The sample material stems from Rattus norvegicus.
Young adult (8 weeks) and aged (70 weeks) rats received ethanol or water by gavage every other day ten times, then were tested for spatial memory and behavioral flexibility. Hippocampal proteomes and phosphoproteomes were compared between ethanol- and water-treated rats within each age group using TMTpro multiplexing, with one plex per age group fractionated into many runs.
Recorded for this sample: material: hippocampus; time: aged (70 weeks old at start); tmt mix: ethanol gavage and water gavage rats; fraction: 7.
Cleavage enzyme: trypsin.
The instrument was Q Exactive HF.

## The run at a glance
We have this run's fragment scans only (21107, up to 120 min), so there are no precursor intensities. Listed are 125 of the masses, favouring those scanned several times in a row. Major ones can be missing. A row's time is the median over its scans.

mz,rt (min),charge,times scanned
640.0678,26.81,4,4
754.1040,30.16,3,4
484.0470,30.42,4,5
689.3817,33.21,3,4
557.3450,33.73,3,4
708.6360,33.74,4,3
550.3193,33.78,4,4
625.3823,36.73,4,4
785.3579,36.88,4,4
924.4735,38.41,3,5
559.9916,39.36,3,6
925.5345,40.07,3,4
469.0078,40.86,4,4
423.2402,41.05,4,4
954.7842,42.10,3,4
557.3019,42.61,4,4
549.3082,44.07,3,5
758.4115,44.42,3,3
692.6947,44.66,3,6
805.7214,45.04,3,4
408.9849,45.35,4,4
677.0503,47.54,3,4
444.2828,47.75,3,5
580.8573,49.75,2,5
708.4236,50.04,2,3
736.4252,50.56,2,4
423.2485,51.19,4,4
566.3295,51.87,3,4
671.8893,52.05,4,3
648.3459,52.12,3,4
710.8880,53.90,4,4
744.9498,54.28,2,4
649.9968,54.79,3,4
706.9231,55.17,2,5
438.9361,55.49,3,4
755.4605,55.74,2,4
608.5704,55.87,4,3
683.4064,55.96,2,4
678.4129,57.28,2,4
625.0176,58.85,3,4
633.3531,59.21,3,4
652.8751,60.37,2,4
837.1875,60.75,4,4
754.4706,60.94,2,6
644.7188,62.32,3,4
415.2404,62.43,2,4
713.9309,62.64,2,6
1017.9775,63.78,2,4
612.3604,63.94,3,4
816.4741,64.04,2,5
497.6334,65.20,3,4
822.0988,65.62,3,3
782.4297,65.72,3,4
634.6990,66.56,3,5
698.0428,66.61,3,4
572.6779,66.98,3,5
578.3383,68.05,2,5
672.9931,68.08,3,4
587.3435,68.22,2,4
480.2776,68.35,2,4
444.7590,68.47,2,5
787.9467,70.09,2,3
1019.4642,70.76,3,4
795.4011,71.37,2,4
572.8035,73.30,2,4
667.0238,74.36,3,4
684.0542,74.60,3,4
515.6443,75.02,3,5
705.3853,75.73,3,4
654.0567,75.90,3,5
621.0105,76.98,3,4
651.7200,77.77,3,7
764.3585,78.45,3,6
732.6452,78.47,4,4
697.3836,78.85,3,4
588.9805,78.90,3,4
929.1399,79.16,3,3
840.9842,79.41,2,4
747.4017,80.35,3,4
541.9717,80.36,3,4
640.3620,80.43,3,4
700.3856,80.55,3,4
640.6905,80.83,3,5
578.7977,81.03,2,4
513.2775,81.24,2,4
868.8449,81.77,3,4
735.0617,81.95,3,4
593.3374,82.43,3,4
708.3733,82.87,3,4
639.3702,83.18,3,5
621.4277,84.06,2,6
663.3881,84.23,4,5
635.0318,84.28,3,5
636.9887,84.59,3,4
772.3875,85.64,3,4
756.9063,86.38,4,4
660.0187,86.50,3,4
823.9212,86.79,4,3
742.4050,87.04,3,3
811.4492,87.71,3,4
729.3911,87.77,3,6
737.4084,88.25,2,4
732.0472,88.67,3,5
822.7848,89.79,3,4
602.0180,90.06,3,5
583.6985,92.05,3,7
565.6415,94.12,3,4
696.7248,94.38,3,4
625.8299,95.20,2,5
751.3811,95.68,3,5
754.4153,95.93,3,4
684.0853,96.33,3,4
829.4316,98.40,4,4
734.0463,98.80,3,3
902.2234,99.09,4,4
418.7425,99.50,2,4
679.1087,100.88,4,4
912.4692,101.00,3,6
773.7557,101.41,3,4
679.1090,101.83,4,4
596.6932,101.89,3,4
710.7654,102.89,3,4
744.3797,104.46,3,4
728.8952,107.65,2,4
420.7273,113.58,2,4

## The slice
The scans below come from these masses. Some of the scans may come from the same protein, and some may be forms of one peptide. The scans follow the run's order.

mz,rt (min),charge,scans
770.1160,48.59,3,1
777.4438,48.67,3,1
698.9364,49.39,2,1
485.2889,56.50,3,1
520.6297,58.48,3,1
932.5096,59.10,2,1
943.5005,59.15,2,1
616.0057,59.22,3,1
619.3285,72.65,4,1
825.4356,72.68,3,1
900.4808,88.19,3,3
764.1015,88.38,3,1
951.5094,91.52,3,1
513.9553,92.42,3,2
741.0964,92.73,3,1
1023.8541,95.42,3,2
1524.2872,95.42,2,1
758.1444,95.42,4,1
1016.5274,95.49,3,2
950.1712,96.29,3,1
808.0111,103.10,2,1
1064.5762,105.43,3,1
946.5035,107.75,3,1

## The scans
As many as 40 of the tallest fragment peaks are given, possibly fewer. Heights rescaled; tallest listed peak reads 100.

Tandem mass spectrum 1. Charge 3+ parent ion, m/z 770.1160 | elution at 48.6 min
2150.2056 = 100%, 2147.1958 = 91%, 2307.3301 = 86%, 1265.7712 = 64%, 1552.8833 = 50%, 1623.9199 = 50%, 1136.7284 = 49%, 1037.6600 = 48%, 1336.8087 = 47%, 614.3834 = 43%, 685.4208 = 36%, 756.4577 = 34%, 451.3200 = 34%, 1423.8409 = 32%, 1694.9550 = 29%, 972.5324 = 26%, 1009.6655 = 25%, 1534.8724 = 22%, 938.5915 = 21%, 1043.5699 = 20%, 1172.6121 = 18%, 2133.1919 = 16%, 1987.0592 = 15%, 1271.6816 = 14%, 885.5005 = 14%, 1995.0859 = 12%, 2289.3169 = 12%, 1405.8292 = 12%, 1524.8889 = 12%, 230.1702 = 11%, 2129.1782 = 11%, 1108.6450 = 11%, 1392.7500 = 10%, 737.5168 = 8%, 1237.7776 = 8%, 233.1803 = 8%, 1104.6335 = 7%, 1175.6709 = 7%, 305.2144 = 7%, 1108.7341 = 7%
Peptide call: [TMTpro]-K[TMTpro]NSVVEASEAAYK[TMTpro]
Confidence: almost certain, 99%
Matched peaks:
- y1 +K[TMTpro], 451.3200
- y2 +Y, 614.3834
- y3 +A, 685.4208
- y4 +A, 756.4577
- y5 +E, 885.5005
- y6 +S, 972.5324
- y7 +A, 1043.5699
- y8 +E, 1172.6121
- y9 +V, 1271.6816
- b1 +[TMTpro]-K[TMTpro], 737.5168
- b3 +NS, 938.5915
- b4 +V, 1037.6600
- b5 +V, 1136.7284
- b6 +E, 1265.7712
- b7 +A, 1336.8087
- b8 +S, 1423.8409
- b9 +E, 1552.8833
- b10 +A, 1623.9199
- b11 +A, 1694.9550
- b8-H2O, 1405.8292
- b9-H2O, 1534.8724
- a4, 1009.6655
- a5, 1108.7341
- a6, 1237.7776
- a9, 1524.8889
- cleaved tag, 305.2144

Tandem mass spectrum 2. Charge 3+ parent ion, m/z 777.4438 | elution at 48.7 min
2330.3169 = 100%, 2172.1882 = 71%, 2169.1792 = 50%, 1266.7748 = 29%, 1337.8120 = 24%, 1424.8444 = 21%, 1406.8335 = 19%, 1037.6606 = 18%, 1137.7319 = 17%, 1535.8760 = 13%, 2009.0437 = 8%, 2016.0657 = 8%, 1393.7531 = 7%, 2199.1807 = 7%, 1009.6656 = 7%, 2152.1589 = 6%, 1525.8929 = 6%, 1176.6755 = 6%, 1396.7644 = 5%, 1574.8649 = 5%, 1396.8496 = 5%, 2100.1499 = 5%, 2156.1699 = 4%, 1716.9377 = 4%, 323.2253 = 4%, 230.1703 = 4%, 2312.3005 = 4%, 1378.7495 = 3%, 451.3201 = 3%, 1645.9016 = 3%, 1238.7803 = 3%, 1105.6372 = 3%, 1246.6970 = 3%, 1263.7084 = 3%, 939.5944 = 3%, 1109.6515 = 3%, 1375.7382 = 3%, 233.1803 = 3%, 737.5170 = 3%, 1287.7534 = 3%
Peptide call: [TMTpro]-K[TMTpro]NSVVEASEAAYK[TMTpro] with a sodium ion in place of a proton (+21.982 Da) (unlocalised)
Confidence: about even, 40%
Matched peaks:
- y1 +K[TMTpro], 451.3201
- b1 +[TMTpro]-K[TMTpro], 737.5170
- b4 +NSV, 1037.6606
- b6 +VE[Cation:Na], 1287.7534
- b9 +ASE, 1574.8649
- b10 +A, 1645.9016
- b11 +A, 1716.9377
- a4, 1009.6656
- prec, 2330.3169

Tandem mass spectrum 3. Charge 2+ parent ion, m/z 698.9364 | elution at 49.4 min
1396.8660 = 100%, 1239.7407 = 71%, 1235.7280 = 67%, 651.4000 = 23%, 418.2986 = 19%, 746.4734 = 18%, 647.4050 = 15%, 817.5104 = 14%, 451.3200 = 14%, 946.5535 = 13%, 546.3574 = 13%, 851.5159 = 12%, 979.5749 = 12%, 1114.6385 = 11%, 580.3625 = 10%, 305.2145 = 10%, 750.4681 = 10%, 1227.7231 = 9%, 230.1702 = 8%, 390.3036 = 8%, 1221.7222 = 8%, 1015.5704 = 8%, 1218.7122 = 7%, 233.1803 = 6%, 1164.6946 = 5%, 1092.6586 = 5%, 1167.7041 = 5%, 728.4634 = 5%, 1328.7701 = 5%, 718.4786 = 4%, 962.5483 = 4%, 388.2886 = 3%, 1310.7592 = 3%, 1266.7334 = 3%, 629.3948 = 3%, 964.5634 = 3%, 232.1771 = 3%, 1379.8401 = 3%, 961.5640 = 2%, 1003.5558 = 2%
Peptide call: [TMTpro]-LQTVAEK[TMTpro]
Confidence: almost certain, 99%
Matched peaks:
- y1 +K[TMTpro], 451.3200
- y2 +E, 580.3625
- y3 +A, 651.4000
- y4 +V, 750.4681
- y5 +T, 851.5159
- y6 +Q, 979.5749
- b1 +[TMTpro]-L, 418.2986
- b2 +Q, 546.3574
- b3 +T, 647.4050
- b4 +V, 746.4734
- b5 +A, 817.5104
- b6 +E, 946.5535
- y6-H2O, 961.5640
- y6-NH3, 962.5483
- b3-H2O, 629.3948
- b4-H2O, 728.4634
- a1, 390.3036
- a4, 718.4786
- prec, 1396.8660
- cleaved tag, 305.2145

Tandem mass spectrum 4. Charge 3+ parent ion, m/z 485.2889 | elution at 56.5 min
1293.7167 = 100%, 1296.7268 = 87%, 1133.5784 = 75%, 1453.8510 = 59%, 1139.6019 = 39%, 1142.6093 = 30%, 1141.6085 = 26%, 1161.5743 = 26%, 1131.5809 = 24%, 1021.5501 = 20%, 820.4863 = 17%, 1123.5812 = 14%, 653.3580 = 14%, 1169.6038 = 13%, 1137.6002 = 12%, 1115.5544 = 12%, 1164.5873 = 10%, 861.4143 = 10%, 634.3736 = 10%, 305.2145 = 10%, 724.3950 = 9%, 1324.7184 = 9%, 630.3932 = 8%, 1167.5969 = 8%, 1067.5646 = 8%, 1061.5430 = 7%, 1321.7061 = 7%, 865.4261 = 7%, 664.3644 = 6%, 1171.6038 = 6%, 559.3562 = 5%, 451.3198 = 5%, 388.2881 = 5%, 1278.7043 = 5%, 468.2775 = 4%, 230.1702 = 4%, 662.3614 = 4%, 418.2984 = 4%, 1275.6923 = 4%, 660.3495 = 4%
Peptide call: [TMTpro]-YQGAVATVIAR via the M+1 peak
Confidence: more likely than not, 80%
Matched peaks:
- y5, 559.3562
- y6 +A, 630.3932
- b1 +[TMTpro]-Y, 468.2775
- b3 +QG, 653.3580
- b4 +A, 724.3950
- cleaved tag, 305.2145

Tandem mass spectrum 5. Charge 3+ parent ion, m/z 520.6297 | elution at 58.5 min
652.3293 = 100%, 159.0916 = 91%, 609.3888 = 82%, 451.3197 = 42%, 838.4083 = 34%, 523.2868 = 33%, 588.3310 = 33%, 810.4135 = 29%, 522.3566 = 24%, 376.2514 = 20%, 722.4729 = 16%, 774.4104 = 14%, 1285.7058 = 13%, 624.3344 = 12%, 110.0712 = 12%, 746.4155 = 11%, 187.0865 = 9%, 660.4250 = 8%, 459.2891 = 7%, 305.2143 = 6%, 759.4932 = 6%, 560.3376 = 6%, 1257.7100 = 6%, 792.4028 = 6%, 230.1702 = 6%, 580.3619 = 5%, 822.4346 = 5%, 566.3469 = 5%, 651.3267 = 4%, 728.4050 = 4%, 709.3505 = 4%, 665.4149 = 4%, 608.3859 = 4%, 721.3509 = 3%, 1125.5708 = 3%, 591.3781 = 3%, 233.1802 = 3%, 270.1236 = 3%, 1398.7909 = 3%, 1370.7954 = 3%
Peptide call: [TMTpro]-AM[Oxidation]EWISAK[TMTpro]
Confidence: almost certain, 99%
Matched peaks:
- y1 +K[TMTpro], 451.3197
- y2 +A, 522.3566
- y3 +S, 609.3888
- y4 +I, 722.4729
- b1 +[TMTpro]-A, 376.2514
- b2 +M[Oxidation], 523.2868
- b3 +E, 652.3293
- b4 +W, 838.4083
- y3-H2O, 591.3781
- b2-CH4SO, 459.2891
- b3-CH4SO, 588.3310
- b4-CH4SO, 774.4104
- a3, 624.3344
- a4, 810.4135
- imm W, 159.0916
- cleaved tag, 305.2143

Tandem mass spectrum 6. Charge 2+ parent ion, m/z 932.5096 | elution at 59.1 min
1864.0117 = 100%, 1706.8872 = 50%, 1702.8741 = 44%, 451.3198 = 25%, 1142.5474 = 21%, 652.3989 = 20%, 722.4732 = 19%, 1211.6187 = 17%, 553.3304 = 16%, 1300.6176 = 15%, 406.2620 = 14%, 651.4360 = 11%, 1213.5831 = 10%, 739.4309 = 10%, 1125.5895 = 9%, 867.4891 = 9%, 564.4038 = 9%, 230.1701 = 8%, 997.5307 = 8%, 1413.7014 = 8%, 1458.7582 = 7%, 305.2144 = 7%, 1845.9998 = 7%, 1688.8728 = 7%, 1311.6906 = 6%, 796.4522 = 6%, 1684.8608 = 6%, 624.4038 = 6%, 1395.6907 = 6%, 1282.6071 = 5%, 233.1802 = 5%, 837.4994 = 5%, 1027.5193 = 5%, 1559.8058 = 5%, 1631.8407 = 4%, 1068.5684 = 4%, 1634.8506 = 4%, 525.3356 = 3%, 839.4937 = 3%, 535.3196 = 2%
Peptide call: [TMTpro]-TFVSGAC[Carbamidomethyl]DASIK[TMTpro]
Confidence: almost certain, 99%
Matched peaks:
- y1 +K[TMTpro], 451.3198
- y2 +I, 564.4038
- y3 +S, 651.4360
- y4 +A, 722.4732
- y5 +D, 837.4994
- y6 +C[Carbamidomethyl], 997.5307
- y7 +A, 1068.5684
- y8 +G, 1125.5895
- y10 +VS, 1311.6906
- y11 +F, 1458.7582
- b1 +[TMTpro]-T, 406.2620
- b2 +F, 553.3304
- b3 +V, 652.3989
- b4 +S, 739.4309
- b5 +G, 796.4522
- b6 +A, 867.4891
- b7 +C[Carbamidomethyl], 1027.5193
- b8 +D, 1142.5474
- b9 +A, 1213.5831
- b10 +S, 1300.6176
- b11 +I, 1413.7014
- b2-H2O, 535.3196
- b10-H2O, 1282.6071
- b11-H2O, 1395.6907
- a2, 525.3356
- a3, 624.4038
- a6, 839.4937
- prec, 1864.0117
- cleaved tag, 305.2144

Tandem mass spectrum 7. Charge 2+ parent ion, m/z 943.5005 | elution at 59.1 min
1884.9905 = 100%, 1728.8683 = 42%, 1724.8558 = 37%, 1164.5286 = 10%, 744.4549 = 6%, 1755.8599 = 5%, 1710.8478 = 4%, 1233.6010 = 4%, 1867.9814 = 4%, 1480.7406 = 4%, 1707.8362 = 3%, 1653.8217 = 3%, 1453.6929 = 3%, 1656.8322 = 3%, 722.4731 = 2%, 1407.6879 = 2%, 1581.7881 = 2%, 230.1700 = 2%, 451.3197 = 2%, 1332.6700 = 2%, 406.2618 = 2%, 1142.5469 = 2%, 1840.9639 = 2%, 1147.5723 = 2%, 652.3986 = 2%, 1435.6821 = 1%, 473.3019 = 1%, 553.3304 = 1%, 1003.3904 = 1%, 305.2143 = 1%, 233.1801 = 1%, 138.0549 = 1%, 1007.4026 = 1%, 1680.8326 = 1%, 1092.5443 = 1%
Peptide call: [TMTpro]-TFVSGAC[Carbamidomethyl]DASIK[TMTpro] with a sodium ion in place of a proton (+21.982 Da); the site is not settled
Confidence: about even, 40%
Matched peaks:
- y1 +K[TMTpro], 451.3197
- y4 +ASI, 722.4731
- y8, 1147.5723
- y11 +FVS, 1480.7406
- b1 +[TMTpro]-T, 406.2618
- b2 +F, 553.3304
- b3 +V, 652.3986
- b8, 1164.5286
- b11 +ASI, 1435.6821
- a11, 1407.6879
- cleaved tag, 305.2143

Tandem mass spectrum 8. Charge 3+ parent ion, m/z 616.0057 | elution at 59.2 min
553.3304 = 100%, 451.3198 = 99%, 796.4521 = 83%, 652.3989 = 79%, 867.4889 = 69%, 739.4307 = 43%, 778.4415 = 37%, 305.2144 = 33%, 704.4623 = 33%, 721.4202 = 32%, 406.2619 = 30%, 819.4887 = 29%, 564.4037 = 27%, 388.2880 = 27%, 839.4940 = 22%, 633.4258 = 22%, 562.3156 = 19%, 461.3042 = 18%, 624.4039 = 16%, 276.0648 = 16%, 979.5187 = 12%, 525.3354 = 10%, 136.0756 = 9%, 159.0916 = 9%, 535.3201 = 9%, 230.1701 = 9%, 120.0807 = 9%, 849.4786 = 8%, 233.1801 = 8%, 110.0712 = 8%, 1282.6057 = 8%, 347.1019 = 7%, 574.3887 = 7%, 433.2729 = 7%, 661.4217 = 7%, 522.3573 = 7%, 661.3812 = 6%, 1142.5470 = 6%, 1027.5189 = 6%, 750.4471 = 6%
Relative to scan 6, the neutral mass is about 18.01 Da lighter. Shared peaks include that scan's b3, b4, b5, b6, b7, b8, y1 and y2. Shifted by that mass: that scan's b10 to 1282.6057, y3 to 633.4258, y4 to 704.4623, y5 to 819.4887, y6 to 979.5187.
Peptide call: [TMTpro]-TFVSGAC[Carbamidomethyl]DAS[Dehydrated]IK[TMTpro]
Confidence: highly likely, 90%
Matched peaks:
- y1 +K[TMTpro], 451.3198
- y2 +I, 564.4037
- y3 +S[Dehydrated], 633.4258
- y4 +A, 704.4623
- y5 +D, 819.4887
- y6 +C[Carbamidomethyl], 979.5187
- b1 +[TMTpro]-T, 406.2619
- b2 +F, 553.3304
- b3 +V, 652.3989
- b4 +S, 739.4307
- b5 +G, 796.4521
- b6 +A, 867.4889
- b7 +C[Carbamidomethyl], 1027.5189
- b8 +D, 1142.5470
- b10 +AS[Dehydrated], 1282.6057
- b2-H2O, 535.3201
- b4-H2O, 721.4202
- b5-H2O, 778.4415
- b6-H2O, 849.4786
- a2, 525.3354
- a3, 624.4039
- a6, 839.4940
- int. C[Carbamidomethyl]D, 276.0648
- int. AC[Carbamidomethyl]D, 347.1019
- imm F, 120.0807
- cleaved tag, 305.2144

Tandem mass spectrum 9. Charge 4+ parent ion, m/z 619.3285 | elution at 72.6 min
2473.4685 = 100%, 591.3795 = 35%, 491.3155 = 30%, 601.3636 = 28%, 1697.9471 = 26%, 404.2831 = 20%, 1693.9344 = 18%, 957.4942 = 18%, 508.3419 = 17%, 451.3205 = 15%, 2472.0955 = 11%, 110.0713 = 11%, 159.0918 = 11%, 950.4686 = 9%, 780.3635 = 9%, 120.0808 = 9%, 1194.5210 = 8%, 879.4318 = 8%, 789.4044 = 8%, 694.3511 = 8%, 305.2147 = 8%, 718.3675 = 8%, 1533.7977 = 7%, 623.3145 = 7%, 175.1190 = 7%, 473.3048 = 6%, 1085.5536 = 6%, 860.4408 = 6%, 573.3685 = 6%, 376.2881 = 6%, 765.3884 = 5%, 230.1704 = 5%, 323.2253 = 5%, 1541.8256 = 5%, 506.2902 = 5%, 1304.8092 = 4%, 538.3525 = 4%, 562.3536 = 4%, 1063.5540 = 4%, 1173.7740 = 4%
Peptide call: [TMTpro]-SNC[Carbamidomethyl]NVAIINVGAPAAGMNAAVR
Confidence: almost certain, 99%
Matched peaks:
- y1 +R, 175.1190
- y7, 718.3675
- y8 +A, 789.4044
- y9 +A, 860.4408
- y10 +P, 957.4942
- y12 +GA, 1085.5536
- b2 +[TMTpro]-SN, 506.2902
- b4 +C[Carbamidomethyl]N, 780.3635
- b5 +V, 879.4318
- b6 +A, 950.4686
- b7 +I, 1063.5540
- cleaved tag, 305.2147

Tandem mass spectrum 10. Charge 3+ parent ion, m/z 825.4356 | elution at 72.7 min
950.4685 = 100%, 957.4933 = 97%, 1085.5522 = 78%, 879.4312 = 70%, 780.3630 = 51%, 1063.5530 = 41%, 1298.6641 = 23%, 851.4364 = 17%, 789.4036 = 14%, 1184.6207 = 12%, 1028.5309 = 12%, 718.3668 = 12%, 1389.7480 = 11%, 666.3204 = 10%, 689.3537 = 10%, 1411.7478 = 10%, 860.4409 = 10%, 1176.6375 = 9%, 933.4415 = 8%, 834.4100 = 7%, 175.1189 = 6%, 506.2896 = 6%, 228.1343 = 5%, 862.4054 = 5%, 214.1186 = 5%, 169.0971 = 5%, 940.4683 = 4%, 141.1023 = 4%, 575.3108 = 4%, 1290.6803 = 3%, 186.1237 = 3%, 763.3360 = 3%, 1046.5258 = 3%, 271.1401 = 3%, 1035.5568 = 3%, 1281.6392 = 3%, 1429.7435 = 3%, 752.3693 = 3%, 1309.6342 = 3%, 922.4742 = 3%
Same neutral mass as scan 9, at another charge and at about the same time. The peaks in common include scan 9's b6, b7, y1, y7, y8, y9, y10 and y12.
Peptide call: [TMTpro]-SNC[Carbamidomethyl]NVAIINVGAPAAGMNAAVR
Confidence: almost certain, 99%
Matched peaks:
- y1 +R, 175.1189
- y7, 718.3668
- y8 +A, 789.4036
- y9 +A, 860.4409
- y10 +P, 957.4933
- y11 +A, 1028.5309
- y12 +G, 1085.5522
- y13 +V, 1184.6207
- y14 +N, 1298.6641
- y15 +I, 1411.7478
- b2 +[TMTpro]-SN, 506.2896
- b3 +C[Carbamidomethyl], 666.3204
- b4 +N, 780.3630
- b5 +V, 879.4312
- b6 +A, 950.4685
- b7 +I, 1063.5530
- b8 +I, 1176.6375
- b9 +N, 1290.6803
- b10 +V, 1389.7480
- y10-NH3, 940.4683
- y14-NH3, 1281.6392
- b4-NH3, 763.3360
- b5-NH3, 862.4054
- b6-NH3, 933.4415
- b7-NH3, 1046.5258
- b11-NH3, 1429.7435
- a4, 752.3693
- a5, 851.4364
- a6, 922.4742
- a7, 1035.5568
- int. AP-CO, 141.1023
- int. AP, 169.0971
- int. NV-CO, 186.1237
- int. NV, 214.1186
- int. IN, 228.1343
- int. NVG, 271.1401

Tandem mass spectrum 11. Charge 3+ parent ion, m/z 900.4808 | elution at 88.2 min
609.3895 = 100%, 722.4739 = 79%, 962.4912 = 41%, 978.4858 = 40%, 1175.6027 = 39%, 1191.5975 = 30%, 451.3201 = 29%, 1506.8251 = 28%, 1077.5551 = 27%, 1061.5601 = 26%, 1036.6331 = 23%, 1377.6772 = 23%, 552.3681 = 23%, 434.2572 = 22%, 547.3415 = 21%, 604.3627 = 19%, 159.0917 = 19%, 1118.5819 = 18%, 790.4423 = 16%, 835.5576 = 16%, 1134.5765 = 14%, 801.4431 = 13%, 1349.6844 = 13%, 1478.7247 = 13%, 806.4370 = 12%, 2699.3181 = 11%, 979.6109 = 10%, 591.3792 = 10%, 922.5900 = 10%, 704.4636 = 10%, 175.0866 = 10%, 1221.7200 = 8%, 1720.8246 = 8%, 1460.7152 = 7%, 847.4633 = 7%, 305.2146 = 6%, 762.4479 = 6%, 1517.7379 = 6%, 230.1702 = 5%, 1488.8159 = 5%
Peptide call: [TMTpro]-EIGWGDVGGW[Oxidation]TGQGGSILGTK[TMTpro]
Confidence: more likely than not, 70%
Matched peaks:
- y1 +K[TMTpro], 451.3201
- y2 +T, 552.3681
- y3 +G, 609.3895
- y4 +L, 722.4739
- y5 +I, 835.5576
- y6 +S, 922.5900
- y7 +G, 979.6109
- y8 +G, 1036.6331
- y10 +GQ, 1221.7200
- b1 +[TMTpro]-E, 434.2572
- b2 +I, 547.3415
- b3 +G, 604.3627
- b4 +W, 790.4423
- b5 +G, 847.4633
- b6 +D, 962.4912
- b7 +V, 1061.5601
- b8 +G, 1118.5819
- b9 +G, 1175.6027
- b10 +W[Oxidation], 1377.6772
- b11 +T, 1478.7247
- b14 +GQG, 1720.8246
- y3-H2O, 591.3792
- y4-H2O, 704.4636
- y12-H2O, 1506.8251
- b11-H2O, 1460.7152
- b12-H2O, 1517.7379
- a4, 762.4479
- a10, 1349.6844
- imm W, 159.0917
- cleaved tag, 305.2146

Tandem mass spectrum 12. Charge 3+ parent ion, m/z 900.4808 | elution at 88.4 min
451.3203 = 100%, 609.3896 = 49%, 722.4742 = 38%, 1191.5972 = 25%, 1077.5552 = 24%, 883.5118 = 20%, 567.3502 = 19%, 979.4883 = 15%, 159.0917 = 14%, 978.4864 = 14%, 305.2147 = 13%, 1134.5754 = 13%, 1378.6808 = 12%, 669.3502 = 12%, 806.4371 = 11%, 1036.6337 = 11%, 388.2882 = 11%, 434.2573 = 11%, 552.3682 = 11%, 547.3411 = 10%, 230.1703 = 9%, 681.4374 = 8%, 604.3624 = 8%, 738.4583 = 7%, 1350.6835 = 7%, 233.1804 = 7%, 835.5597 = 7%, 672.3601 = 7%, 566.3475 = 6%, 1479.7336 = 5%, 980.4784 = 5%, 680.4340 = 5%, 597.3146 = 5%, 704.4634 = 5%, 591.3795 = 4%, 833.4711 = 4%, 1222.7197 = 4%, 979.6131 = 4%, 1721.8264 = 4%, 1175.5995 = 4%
Peptide call: [TMTpro]-EIGW[Oxidation]GDVGGWTGQGGSILGTK[TMTpro]
Confidence: highly likely, 90%
Matched peaks:
- y1 +K[TMTpro], 451.3203
- y2 +T, 552.3682
- y3 +G, 609.3896
- y4 +L, 722.4742
- y5 +I, 835.5597
- y7 +GS, 979.6131
- y8 +G, 1036.6337
- b1 +[TMTpro]-E, 434.2573
- b2 +I, 547.3411
- b3 +G, 604.3624
- b4 +W[Oxidation], 806.4371
- b6 +GD, 978.4864
- b7 +V, 1077.5552
- b8 +G, 1134.5754
- b9 +G, 1191.5972
- y3-H2O, 591.3795
- y4-H2O, 704.4634
- imm W, 159.0917
- cleaved tag, 305.2147
- b6 isotope, 979.4883

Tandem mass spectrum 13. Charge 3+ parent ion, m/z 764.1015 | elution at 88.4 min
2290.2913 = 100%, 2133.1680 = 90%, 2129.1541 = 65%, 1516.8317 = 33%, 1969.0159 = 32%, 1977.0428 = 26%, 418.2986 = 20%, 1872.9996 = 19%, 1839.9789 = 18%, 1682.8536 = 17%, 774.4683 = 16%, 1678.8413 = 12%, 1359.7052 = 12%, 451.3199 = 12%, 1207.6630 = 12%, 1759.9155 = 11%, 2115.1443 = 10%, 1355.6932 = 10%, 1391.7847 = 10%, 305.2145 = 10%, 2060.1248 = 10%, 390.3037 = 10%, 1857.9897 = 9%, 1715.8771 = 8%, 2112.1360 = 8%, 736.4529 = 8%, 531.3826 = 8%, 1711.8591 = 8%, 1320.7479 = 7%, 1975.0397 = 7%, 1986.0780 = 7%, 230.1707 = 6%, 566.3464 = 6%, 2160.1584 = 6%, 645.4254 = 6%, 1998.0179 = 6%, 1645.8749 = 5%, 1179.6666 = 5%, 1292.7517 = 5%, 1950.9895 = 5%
Peptide call: [TMTpro]-LALM[Oxidation]YRMQVANIDK[TMTpro]
Confidence: less likely, 15%
Runners-up: [TMTpro]-LALMYRM[Oxidation]QVANIDK[TMTpro] (less likely, 15%); [TMTpro]-LARTVSRQQQQQHLHR (less likely, 5%)
Matched peaks for the leading candidate:
- y1 +K[TMTpro], 451.3199
- y2 +D, 566.3464
- y13, 1872.9996
- b1 +[TMTpro]-L, 418.2986
- b13, 1839.9789
- a1, 390.3037
- prec, 2290.2913
- cleaved tag, 305.2145

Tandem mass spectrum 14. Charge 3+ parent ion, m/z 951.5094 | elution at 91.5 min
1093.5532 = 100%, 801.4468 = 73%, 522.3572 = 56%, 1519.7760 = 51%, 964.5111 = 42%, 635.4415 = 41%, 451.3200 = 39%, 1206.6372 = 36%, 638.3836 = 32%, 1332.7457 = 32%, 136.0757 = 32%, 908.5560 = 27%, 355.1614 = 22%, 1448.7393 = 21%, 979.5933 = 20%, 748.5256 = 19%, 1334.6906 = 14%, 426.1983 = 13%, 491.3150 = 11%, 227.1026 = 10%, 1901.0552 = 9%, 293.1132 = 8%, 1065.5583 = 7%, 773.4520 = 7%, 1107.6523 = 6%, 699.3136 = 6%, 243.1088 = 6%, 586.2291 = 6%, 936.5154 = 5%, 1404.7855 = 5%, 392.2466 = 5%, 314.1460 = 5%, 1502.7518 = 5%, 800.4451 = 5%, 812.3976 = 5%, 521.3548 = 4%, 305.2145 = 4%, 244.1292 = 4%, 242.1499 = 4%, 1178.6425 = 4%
Peptide call: [TMTpro]-SVFYYEIQNAPEQAC[Carbamidomethyl]LLAK[TMTpro]
Confidence: almost certain, 99%
Matched peaks:
- y1 +K[TMTpro], 451.3200
- y2 +A, 522.3572
- y3 +L, 635.4415
- y4 +L, 748.5256
- y5 +C[Carbamidomethyl], 908.5560
- y6 +A, 979.5933
- y7 +Q, 1107.6523
- y10 +APE, 1404.7855
- b1 +[TMTpro]-S, 392.2466
- b2 +V, 491.3150
- b3 +F, 638.3836
- b4 +Y, 801.4468
- b5 +Y, 964.5111
- b6 +E, 1093.5532
- b7 +I, 1206.6372
- b8 +Q, 1334.6906
- b9 +N, 1448.7393
- b10 +A, 1519.7760
- b10-NH3, 1502.7518
- a4, 773.4520
- a5, 936.5154
- a6, 1065.5583
- a7, 1178.6425
- int. PE, 227.1026
- int. IQ, 242.1499
- int. QN, 243.1088
- int. YE, 293.1132
- int. QNA, 314.1460
- int. PEQ, 355.1614
- int. APEQ, 426.1983
- int. PEQAC[Carbamidomethyl], 586.2291
- int. PEQAC[Carbamidomethyl]L, 699.3136
- imm Y, 136.0757
- cleaved tag, 305.2145

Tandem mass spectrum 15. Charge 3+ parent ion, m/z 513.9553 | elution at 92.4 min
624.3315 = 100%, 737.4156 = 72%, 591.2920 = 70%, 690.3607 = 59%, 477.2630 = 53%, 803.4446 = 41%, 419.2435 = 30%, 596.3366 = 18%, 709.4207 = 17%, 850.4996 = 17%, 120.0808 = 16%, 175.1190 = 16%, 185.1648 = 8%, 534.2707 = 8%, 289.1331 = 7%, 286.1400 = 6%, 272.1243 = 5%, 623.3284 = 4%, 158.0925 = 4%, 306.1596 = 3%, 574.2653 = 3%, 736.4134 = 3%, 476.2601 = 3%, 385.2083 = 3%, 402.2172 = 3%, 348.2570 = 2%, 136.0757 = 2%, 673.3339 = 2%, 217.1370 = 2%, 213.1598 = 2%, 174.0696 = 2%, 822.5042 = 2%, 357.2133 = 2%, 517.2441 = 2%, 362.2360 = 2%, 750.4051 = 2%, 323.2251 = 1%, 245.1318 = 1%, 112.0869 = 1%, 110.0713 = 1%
Peptide call: [TMTpro]-GDFILVGDLMR
Confidence: almost certain, 99%
Matched peaks:
- y1 +R, 175.1190
- y2 +M, 306.1596
- y3 +L, 419.2435
- y4 +D, 534.2707
- y5 +G, 591.2920
- y6 +V, 690.3607
- y7 +L, 803.4446
- b1 +[TMTpro]-G, 362.2360
- b2 +D, 477.2630
- b3 +F, 624.3315
- b4 +I, 737.4156
- b5 +L, 850.4996
- y1-NH3, 158.0925
- y2-NH3, 289.1331
- y3-NH3, 402.2172
- y4-NH3, 517.2441
- y5-NH3, 574.2653
- y6-NH3, 673.3339
- a3, 596.3366
- a4, 709.4207
- a5, 822.5042
- int. LV-CO, 185.1648
- int. LV, 213.1598
- int. LM-CO, 217.1370
- int. LM, 245.1318
- int. VGD, 272.1243
- int. GDL, 286.1400
- int. LVGD, 385.2083
- imm R-NH3, 112.0869
- imm F, 120.0808

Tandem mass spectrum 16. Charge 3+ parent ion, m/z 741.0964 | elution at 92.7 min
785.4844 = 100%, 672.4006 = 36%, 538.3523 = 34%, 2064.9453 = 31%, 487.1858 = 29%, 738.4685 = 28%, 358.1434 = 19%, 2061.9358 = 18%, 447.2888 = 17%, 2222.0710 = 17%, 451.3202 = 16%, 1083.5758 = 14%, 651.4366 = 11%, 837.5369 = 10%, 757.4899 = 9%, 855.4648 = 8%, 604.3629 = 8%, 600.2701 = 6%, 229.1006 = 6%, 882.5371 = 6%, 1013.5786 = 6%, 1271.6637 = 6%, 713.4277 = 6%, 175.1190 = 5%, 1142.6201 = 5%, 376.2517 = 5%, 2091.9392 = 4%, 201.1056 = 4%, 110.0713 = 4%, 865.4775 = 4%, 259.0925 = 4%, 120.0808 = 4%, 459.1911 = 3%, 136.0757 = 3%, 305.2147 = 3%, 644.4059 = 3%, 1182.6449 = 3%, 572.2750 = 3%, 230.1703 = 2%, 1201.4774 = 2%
Peptide call: [TMTpro]-AAPQLPMEELVSLSK[TMTpro]
Confidence: almost certain, 99%
Matched peaks:
- y1 +K[TMTpro], 451.3202
- y2 +S, 538.3523
- y3 +L, 651.4366
- y4 +S, 738.4685
- y5 +V, 837.5369
- b1 +[TMTpro]-A, 376.2517
- b2 +A, 447.2888
- b4 +PQ, 672.4006
- b5 +L, 785.4844
- b6 +P, 882.5371
- b7 +M, 1013.5786
- b8 +E, 1142.6201
- b9 +E, 1271.6637
- a4, 644.4059
- a5, 757.4899
- int. PM-CO, 201.1056
- int. PM, 229.1006
- int. EE, 259.0925
- int. PME, 358.1434
- int. PMEE, 487.1858
- int. PMEEL, 600.2701
- cleaved tag, 305.2147

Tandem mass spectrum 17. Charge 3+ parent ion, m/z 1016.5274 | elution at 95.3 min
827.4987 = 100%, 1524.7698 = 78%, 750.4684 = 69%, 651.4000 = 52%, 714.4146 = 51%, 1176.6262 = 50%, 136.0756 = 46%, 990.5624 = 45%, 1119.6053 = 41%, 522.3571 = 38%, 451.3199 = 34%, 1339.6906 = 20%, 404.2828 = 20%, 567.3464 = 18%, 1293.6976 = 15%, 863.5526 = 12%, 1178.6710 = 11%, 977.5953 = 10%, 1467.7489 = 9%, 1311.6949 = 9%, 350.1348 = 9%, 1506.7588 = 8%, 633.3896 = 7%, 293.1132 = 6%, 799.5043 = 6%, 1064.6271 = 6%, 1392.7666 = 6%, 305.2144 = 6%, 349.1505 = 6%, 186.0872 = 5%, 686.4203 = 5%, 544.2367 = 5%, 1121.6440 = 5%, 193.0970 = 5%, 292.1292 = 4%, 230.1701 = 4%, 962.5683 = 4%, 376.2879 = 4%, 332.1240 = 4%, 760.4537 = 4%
Peptide call: [TMTpro]-VYFIYEGYQGMVDGGSNIVEAK[TMTpro]
Confidence: almost certain, 99%
Matched peaks:
- y1 +K[TMTpro], 451.3199
- y2 +A, 522.3571
- y3 +E, 651.4000
- y4 +V, 750.4684
- y5 +I, 863.5526
- y6 +N, 977.5953
- y7 +S, 1064.6271
- y8 +G, 1121.6440
- y9 +G, 1178.6710
- y10 +D, 1293.6976
- y11 +V, 1392.7666
- b1 +[TMTpro]-V, 404.2828
- b2 +Y, 567.3464
- b3 +F, 714.4146
- b4 +I, 827.4987
- b5 +Y, 990.5624
- b6 +E, 1119.6053
- b7 +G, 1176.6262
- b8 +Y, 1339.6906
- b9 +Q, 1467.7489
- b10 +G, 1524.7698
- y3-H2O, 633.3896
- b10-H2O, 1506.7588
- a1, 376.2879
- a3, 686.4203
- a4, 799.5043
- a5, 962.5683
- a8, 1311.6949
- int. QG, 186.0872
- int. YQ, 292.1292
- int. YE, 293.1132
- int. YEG-H2O, 332.1240
- int. GYQ, 349.1505
- int. YEG, 350.1348
- imm Y, 136.0756
- cleaved tag, 305.2144

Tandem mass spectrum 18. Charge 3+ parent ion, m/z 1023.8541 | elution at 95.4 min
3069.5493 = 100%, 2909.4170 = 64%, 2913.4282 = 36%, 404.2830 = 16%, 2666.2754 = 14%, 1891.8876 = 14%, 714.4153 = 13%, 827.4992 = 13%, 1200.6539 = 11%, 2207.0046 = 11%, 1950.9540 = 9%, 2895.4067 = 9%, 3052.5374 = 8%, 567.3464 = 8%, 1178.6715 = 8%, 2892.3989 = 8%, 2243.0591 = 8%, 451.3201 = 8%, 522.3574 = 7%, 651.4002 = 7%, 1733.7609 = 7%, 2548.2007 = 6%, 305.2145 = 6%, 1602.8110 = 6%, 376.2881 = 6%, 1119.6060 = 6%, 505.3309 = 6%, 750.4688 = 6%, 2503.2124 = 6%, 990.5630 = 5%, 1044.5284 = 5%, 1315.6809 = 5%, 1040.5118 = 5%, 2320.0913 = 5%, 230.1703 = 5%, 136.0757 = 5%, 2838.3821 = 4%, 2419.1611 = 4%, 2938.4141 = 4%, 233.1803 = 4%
Compared with scan 17, the neutral mass is about 21.98 Da heavier. Recurring here: scan 17's b4, b5, b6, y1, y2, y3, y4 and y9. Moved by the same mass: that scan's y10 to 1315.6809.
Peptide call: [TMTpro]-VYFIYEGYQGMVDGGSNIVEAK[TMTpro], carrying a sodium ion in place of a proton (+21.982 Da) at an undetermined site
Confidence: highly likely, 90%
Matched peaks:
- y1 +K[TMTpro], 451.3201
- y2 +A, 522.3574
- y3 +E, 651.4002
- y4 +V, 750.4688
- y9, 1178.6715
- y10 +D[Cation:Na], 1315.6809
- y13 +GMV, 1602.8110
- y16 +GYQ, 1950.9540
- y18 +YE, 2243.0591
- y20 +FI, 2503.2124
- y21 +Y, 2666.2754
- b1 +[TMTpro]-V, 404.2830
- b2 +Y, 567.3464
- b3 +F, 714.4153
- b4 +I, 827.4992
- b5 +Y, 990.5630
- b6 +E, 1119.6060
- b13, 1891.8876
- b17, 2207.0046
- b18 +I, 2320.0913
- b19 +V, 2419.1611
- b20 +E, 2548.2007
- y2-NH3, 505.3309
- a1, 376.2881
- prec, 3069.5493
- imm Y, 136.0757
- cleaved tag, 305.2145

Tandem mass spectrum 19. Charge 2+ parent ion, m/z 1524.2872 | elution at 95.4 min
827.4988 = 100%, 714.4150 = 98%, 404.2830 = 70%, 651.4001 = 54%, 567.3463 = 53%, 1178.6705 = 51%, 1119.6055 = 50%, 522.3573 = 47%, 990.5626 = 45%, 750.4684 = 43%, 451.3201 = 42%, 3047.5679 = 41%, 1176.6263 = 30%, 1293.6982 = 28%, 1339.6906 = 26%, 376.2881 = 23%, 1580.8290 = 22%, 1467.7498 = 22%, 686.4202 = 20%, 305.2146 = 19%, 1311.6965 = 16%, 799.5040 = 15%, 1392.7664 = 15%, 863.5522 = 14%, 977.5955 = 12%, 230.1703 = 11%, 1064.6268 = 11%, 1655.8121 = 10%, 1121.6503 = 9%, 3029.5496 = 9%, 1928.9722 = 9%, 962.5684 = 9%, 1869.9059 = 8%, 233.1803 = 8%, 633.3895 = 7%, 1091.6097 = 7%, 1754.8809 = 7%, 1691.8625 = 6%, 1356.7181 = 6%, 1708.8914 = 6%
The same neutral mass as scan 17, at another charge and at about the same time. Recurring here: scan 17's y4, y5, y6, y7, y8, y9, y10 and y11.
Peptide call: [TMTpro]-VYFIYEGYQGMVDGGSNIVEAK[TMTpro]
Confidence: almost certain, 99%
Matched peaks:
- y1 +K[TMTpro], 451.3201
- y2 +A, 522.3573
- y3 +E, 651.4001
- y4 +V, 750.4684
- y5 +I, 863.5522
- y6 +N, 977.5955
- y7 +S, 1064.6268
- y8 +G, 1121.6503
- y9 +G, 1178.6705
- y10 +D, 1293.6982
- y11 +V, 1392.7664
- y13 +GM, 1580.8290
- y14 +Q, 1708.8914
- y16 +GY, 1928.9722
- b1 +[TMTpro]-V, 404.2830
- b2 +Y, 567.3463
- b3 +F, 714.4150
- b4 +I, 827.4988
- b5 +Y, 990.5626
- b6 +E, 1119.6055
- b7 +G, 1176.6263
- b8 +Y, 1339.6906
- b9 +Q, 1467.7498
- b11 +GM, 1655.8121
- b12 +V, 1754.8809
- b13 +D, 1869.9059
- y3-H2O, 633.3895
- y14-NH3, 1691.8625
- a1, 376.2881
- a3, 686.4202
- a4, 799.5040
- a5, 962.5684
- a6, 1091.6097
- a8, 1311.6965
- prec, 3047.5679
- cleaved tag, 305.2146

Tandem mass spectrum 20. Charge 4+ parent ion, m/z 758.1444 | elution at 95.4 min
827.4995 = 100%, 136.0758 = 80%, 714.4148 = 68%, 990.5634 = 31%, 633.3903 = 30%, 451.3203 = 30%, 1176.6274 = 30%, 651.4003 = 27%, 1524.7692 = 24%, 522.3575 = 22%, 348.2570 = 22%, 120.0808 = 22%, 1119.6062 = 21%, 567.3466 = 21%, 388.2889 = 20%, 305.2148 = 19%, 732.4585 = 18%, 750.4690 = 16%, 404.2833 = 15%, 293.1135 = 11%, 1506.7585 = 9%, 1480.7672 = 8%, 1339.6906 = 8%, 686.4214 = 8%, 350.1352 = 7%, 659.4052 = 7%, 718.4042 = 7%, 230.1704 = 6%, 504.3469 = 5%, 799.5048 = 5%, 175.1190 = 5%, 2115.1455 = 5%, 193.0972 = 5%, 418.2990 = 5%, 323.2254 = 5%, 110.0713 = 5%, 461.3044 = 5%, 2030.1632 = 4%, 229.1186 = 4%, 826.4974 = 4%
Peptide call: [TMTpro]-VYFIYEGYQGMVD[Dehydrated]GGSNIVEAK[TMTpro]
Confidence: about even, 45%
Runners-up: [TMTpro]-VYFIYEGYQGMVDGGS[Dehydrated]NIVEAK[TMTpro] (less likely, 35%)
Positional isomers that this scan does not fully resolve.
Matched peaks for the leading candidate:
- y1 +K[TMTpro], 451.3203
- y2 +A, 522.3575
- y3 +E, 651.4003
- y4 +V, 750.4690
- b1 +[TMTpro]-V, 404.2833
- b2 +Y, 567.3466
- b3 +F, 714.4148
- b4 +I, 827.4995
- b5 +Y, 990.5634
- b6 +E, 1119.6062
- b7 +G, 1176.6274
- b8 +Y, 1339.6906
- b10 +QG, 1524.7692
- y2-H2O, 504.3469
- y3-H2O, 633.3903
- y4-H2O, 732.4585
- b10-H2O, 1506.7585
- a3, 686.4214
- a4, 799.5048
- int. VE, 229.1186
- int. YE, 293.1135
- int. YEG, 350.1352
- imm F, 120.0808
- imm Y, 136.0758
- cleaved tag, 305.2148

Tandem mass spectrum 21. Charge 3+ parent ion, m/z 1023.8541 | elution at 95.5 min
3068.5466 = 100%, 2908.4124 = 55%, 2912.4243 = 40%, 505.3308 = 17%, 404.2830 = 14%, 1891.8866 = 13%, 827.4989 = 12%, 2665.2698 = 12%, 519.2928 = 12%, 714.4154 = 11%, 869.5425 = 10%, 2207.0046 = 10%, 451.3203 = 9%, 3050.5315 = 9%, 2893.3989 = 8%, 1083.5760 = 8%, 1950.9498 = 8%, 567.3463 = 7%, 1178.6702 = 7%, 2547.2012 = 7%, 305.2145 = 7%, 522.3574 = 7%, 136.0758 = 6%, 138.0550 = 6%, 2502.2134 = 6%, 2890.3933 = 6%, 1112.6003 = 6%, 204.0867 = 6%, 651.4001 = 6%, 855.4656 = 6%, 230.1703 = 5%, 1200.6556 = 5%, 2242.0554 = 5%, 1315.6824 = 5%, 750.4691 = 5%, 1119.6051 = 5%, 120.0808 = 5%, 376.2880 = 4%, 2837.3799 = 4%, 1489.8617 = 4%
The same precursor as scan 18 and at about the same time. Shared peaks include scan 18's b17, y1, y2, y3, y4, y9, y10 and y16.
Peptide call: [TMTpro]-VYFIYEGYQGMVDGGSNIVEAK[TMTpro] with a sodium ion in place of a proton (+21.982 Da); the site is not settled
Confidence: highly likely, 90%
Matched peaks:
- y1 +K[TMTpro], 451.3203
- y2 +A, 522.3574
- y3 +E, 651.4001
- y4 +V, 750.4691
- y9, 1178.6702
- y10 +D[Cation:Na], 1315.6824
- y16, 1950.9498
- b1 +[TMTpro]-V, 404.2830
- b2 +Y, 567.3463
- b3 +F, 714.4154
- b4 +I, 827.4989
- b6 +YE, 1119.6051
- b13, 1891.8866
- b17, 2207.0046
- y2-NH3, 505.3308
- a1, 376.2880
- imm F, 120.0808
- imm Y, 136.0758
- cleaved tag, 305.2145

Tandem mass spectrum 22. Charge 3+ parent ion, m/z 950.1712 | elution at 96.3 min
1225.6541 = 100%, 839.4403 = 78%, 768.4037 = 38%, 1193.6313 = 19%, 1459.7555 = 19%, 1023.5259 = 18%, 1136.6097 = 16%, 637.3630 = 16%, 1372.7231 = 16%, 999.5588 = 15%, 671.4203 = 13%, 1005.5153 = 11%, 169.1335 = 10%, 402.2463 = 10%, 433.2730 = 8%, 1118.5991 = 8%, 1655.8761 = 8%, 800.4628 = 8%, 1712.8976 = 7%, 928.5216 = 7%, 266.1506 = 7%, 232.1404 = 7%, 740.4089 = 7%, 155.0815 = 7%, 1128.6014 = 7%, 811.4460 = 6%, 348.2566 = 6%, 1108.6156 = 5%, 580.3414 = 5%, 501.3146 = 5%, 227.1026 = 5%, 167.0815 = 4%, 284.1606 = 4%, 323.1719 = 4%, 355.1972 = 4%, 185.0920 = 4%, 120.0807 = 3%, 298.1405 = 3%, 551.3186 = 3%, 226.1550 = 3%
Peptide call: [TMTpro]-QFGMAPSIGPVSFPEAQEGLVGIGR
Confidence: almost certain, 99%
Matched peaks:
- y2 +GR, 232.1404
- y4 +GI, 402.2463
- y5 +V, 501.3146
- y7 +GL, 671.4203
- y8 +E, 800.4628
- y9 +Q, 928.5216
- y10 +A, 999.5588
- y11 +E, 1128.6014
- y12 +P, 1225.6541
- y13 +F, 1372.7231
- y14 +S, 1459.7555
- y16 +PV, 1655.8761
- y17 +G, 1712.8976
- b1 +[TMTpro]-Q, 433.2730
- b2 +F, 580.3414
- b3 +G, 637.3630
- b4 +M, 768.4037
- b5 +A, 839.4403
- b7 +PS, 1023.5259
- b8 +I, 1136.6097
- b9 +G, 1193.6313
- b7-H2O, 1005.5153
- b8-H2O, 1118.5991
- a4, 740.4089
- a5, 811.4460
- a8, 1108.6156
- int. GP, 155.0815
- int. PS-H2O, 167.0815
- int. PS, 185.0920
- int. PE, 227.1026
- int. PVS-H2O, 266.1506
- int. PVS, 284.1606
- int. PEA, 298.1405
- int. PSIG, 355.1972
- int. PSIGPV, 551.3186
- imm F, 120.0807

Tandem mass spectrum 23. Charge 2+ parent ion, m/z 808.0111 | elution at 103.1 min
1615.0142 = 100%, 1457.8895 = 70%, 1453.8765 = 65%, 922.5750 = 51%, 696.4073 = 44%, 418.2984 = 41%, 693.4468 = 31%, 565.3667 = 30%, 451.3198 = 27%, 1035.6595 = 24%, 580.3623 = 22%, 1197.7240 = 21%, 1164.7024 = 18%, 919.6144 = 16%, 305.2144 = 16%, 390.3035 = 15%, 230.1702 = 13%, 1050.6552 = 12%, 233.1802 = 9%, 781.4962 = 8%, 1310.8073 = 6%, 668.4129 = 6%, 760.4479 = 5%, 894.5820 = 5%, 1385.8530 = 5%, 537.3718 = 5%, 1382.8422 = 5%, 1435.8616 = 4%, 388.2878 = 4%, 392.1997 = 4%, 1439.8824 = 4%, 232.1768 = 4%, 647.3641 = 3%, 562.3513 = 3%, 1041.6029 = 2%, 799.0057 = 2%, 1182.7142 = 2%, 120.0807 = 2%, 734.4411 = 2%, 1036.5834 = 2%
Peptide call: [TMTpro]-LFMLLLEK[TMTpro]
Confidence: almost certain, 99%
Matched peaks:
- y1 +K[TMTpro], 451.3198
- y2 +E, 580.3623
- y3 +L, 693.4468
- y5 +LL, 919.6144
- y6 +M, 1050.6552
- y7 +F, 1197.7240
- b1 +[TMTpro]-L, 418.2984
- b2 +F, 565.3667
- b3 +M, 696.4073
- b5 +LL, 922.5750
- b6 +L, 1035.6595
- b7 +E, 1164.7024
- y2-H2O, 562.3513
- a1, 390.3035
- a2, 537.3718
- a3, 668.4129
- a5, 894.5820
- prec-H2O++, 799.0057
- prec, 1615.0142
- int. FML, 392.1997
- imm F, 120.0807
- cleaved tag, 305.2144

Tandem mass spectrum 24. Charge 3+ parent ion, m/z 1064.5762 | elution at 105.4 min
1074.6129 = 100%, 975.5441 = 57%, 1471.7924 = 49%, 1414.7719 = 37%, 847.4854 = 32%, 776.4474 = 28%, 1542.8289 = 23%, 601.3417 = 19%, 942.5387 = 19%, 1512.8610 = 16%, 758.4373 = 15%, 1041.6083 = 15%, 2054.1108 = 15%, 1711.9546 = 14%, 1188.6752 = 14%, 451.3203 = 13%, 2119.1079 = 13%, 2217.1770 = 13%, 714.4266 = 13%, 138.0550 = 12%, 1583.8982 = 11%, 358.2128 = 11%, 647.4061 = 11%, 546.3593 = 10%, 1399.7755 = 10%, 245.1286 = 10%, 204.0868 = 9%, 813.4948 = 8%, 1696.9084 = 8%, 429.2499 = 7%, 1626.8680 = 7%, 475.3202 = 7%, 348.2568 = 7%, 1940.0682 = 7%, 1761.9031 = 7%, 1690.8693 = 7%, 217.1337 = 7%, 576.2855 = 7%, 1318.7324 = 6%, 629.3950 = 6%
Peptide call: [TMTpro]-AVATEAQVPFLAM[Oxidation]AGPEFVEVIGGLGAAR
Confidence: almost certain, 99%
Matched peaks:
- y7, 601.3417
- y8 +I, 714.4266
- y9 +V, 813.4948
- y10 +E, 942.5387
- y11 +V, 1041.6083
- y12 +F, 1188.6752
- y14 +PE, 1414.7719
- y15 +G, 1471.7924
- y16 +A, 1542.8289
- y22, 2217.1770
- b2 +[TMTpro]-AV, 475.3202
- b3 +A, 546.3593
- b4 +T, 647.4061
- b5 +E, 776.4474
- b6 +A, 847.4854
- b7 +Q, 975.5441
- b8 +V, 1074.6129
- b10 +PF, 1318.7324
- y18-CH4SO, 1696.9084
- y21-CH4SO, 2054.1108
- b4-H2O, 629.3950
- b5-H2O, 758.4373
- a1, 348.2568
- int. PF-CO, 217.1337
- int. PF, 245.1286
- int. PFL, 358.2128
- int. PFLA, 429.2499
- int. PFLAM[Oxidation], 576.2855

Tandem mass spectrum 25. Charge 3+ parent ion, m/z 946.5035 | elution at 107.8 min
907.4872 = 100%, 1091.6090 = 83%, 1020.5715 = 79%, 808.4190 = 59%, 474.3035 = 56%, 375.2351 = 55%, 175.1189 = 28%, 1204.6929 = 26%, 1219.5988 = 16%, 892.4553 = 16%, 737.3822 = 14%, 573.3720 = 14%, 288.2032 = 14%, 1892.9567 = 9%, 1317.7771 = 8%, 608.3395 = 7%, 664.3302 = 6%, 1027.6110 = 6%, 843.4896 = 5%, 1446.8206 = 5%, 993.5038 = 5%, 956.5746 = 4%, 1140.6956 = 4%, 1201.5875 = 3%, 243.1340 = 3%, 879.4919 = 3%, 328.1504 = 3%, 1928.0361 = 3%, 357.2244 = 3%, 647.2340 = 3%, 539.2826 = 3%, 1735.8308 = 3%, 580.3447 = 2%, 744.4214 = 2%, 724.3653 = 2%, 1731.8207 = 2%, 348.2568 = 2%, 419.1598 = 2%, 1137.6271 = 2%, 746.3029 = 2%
Peptide call: [TMTpro]-M[Oxidation]GVEAVLALLEATPETPAC[Trioxidation]VVSLR
Confidence: highly likely, 90%
Matched peaks:
- y1 +R, 175.1189
- y2 +L, 288.2032
- y3 +S, 375.2351
- y4 +V, 474.3035
- y5 +V, 573.3720
- y6 +C[Trioxidation], 724.3653
- y8 +PA, 892.4553
- y9 +T, 993.5038
- y11 +PE, 1219.5988
- b3 +[TMTpro]-M[Oxidation]GV, 608.3395
- b4 +E, 737.3822
- b5 +A, 808.4190
- b6 +V, 907.4872
- b7 +L, 1020.5715
- b8 +A, 1091.6090
- b9 +L, 1204.6929
- b10 +L, 1317.7771
- b11 +E, 1446.8206
- y3-H2O, 357.2244
- y11-H2O, 1201.5875
- b5-CH4SO, 744.4214
- b6-CH4SO, 843.4896
- b7-CH4SO, 956.5746
- b8-CH4SO, 1027.6110
- b9-CH4SO, 1140.6956
- b16-H2O, 1928.0361
- a3, 580.3447
- a6, 879.4919
- int. LE, 243.1340
- int. TPE, 328.1504
- int. PAC[Trioxidation]V, 419.1598
- int. PETPAC[Trioxidation], 647.2340

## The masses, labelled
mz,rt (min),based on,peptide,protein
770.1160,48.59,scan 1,[TMTpro]-K[TMTpro]NSVVEASEAAYK[TMTpro],Ywhah
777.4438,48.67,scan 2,[TMTpro]-K[TMTpro]NSVVEASEAAYK[TMTpro] with a sodium ion in place of a proton (+21.982 Da); the site is not settled (only a guess),"Ywhah, if the peptide is right"
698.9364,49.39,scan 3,[TMTpro]-LQTVAEK[TMTpro],Ddb1
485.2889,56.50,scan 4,[TMTpro]-YQGAVATVIAR via the M+1 peak (uncertain),"Pitpnm1, if the peptide is right"
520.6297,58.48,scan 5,[TMTpro]-AM[Oxidation]EWISAK[TMTpro],Pfkp
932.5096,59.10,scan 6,[TMTpro]-TFVSGAC[Carbamidomethyl]DASIK[TMTpro],Gnb2
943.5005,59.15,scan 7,[TMTpro]-TFVSGAC[Carbamidomethyl]DASIK[TMTpro] with a sodium ion in place of a proton (+21.982 Da); the site is not settled (only a guess),"Gnb2, if the peptide is right"
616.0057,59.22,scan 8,[TMTpro]-TFVSGAC[Carbamidomethyl]DAS[Dehydrated]IK[TMTpro],Gnb2
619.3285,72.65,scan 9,[TMTpro]-SNC[Carbamidomethyl]NVAIINVGAPAAGMNAAVR,Pfkp
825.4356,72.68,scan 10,[TMTpro]-SNC[Carbamidomethyl]NVAIINVGAPAAGMNAAVR,Pfkp
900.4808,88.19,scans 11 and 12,[TMTpro]-EIGW[Oxidation]GDVGGWTGQGGSILGTK[TMTpro],Pfkp
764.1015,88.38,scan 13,[TMTpro]-LALM[Oxidation]YRMQVANIDK[TMTpro] (only a guess),"Spg7, if the peptide is right"
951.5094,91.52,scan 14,[TMTpro]-SVFYYEIQNAPEQAC[Carbamidomethyl]LLAK[TMTpro],Ywhah
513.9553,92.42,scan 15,[TMTpro]-GDFILVGDLMR,Ddb1
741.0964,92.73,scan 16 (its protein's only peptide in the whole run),[TMTpro]-AAPQLPMEELVSLSK[TMTpro],Afm (rests on one peptide)
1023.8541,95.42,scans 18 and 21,[TMTpro]-VYFIYEGYQGMVDGGSNIVEAK[TMTpro] with a sodium ion in place of a proton (+21.982 Da) (unlocalised),Pfkp
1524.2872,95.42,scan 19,[TMTpro]-VYFIYEGYQGMVDGGSNIVEAK[TMTpro],Pfkp
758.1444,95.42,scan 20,[TMTpro]-VYFIYEGYQGMVD[Dehydrated]GGSNIVEAK[TMTpro] (only a guess),"Pfkp, if the peptide is right"
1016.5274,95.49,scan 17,[TMTpro]-VYFIYEGYQGMVDGGSNIVEAK[TMTpro],Pfkp
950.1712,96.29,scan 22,[TMTpro]-QFGMAPSIGPVSFPEAQEGLVGIGR,Spg7
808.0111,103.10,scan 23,[TMTpro]-LFMLLLEK[TMTpro],Ddb1
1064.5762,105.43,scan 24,[TMTpro]-AVATEAQVPFLAM[Oxidation]AGPEFVEVIGGLGAAR,Spg7
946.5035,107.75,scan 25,[TMTpro]-M[Oxidation]GVEAVLALLEATPETPAC[Trioxidation]VVSLR,Pfkp

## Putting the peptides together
- Scans 1 and 14: 2 peptides of 14-3-3 protein eta (Ywhah, P68511). These scans cover residues 143-155 and 180-198 of its 246 residues. Scan 2 may belong here too.
- Scans 3, 15 and 23: 3 peptides of DNA damage-binding protein 1 (Ddb1, Q9ESW0). These scans cover residues 280-287, 858-864 and 918-928 of its 1140 residues.
- Scans 5, 9, 10, 12, 17, 18, 19, 21 and 25: 5 peptides of ATP-dependent 6-phosphofructokinase, platelet type (Pfkp, P47860). These scans cover residues 57-78, 325-348, 409-430, 460-480 and 693-700 of its 788 residues. Scans 11 and 20 may belong here too.
- Scans 22 and 24: 2 peptides of Mitochondrial inner membrane m-AAA protease component paraplegin (Spg7, Q7TT47). These scans cover residues 361-389 and 664-688 of its 781 residues. Scan 13 may belong here too.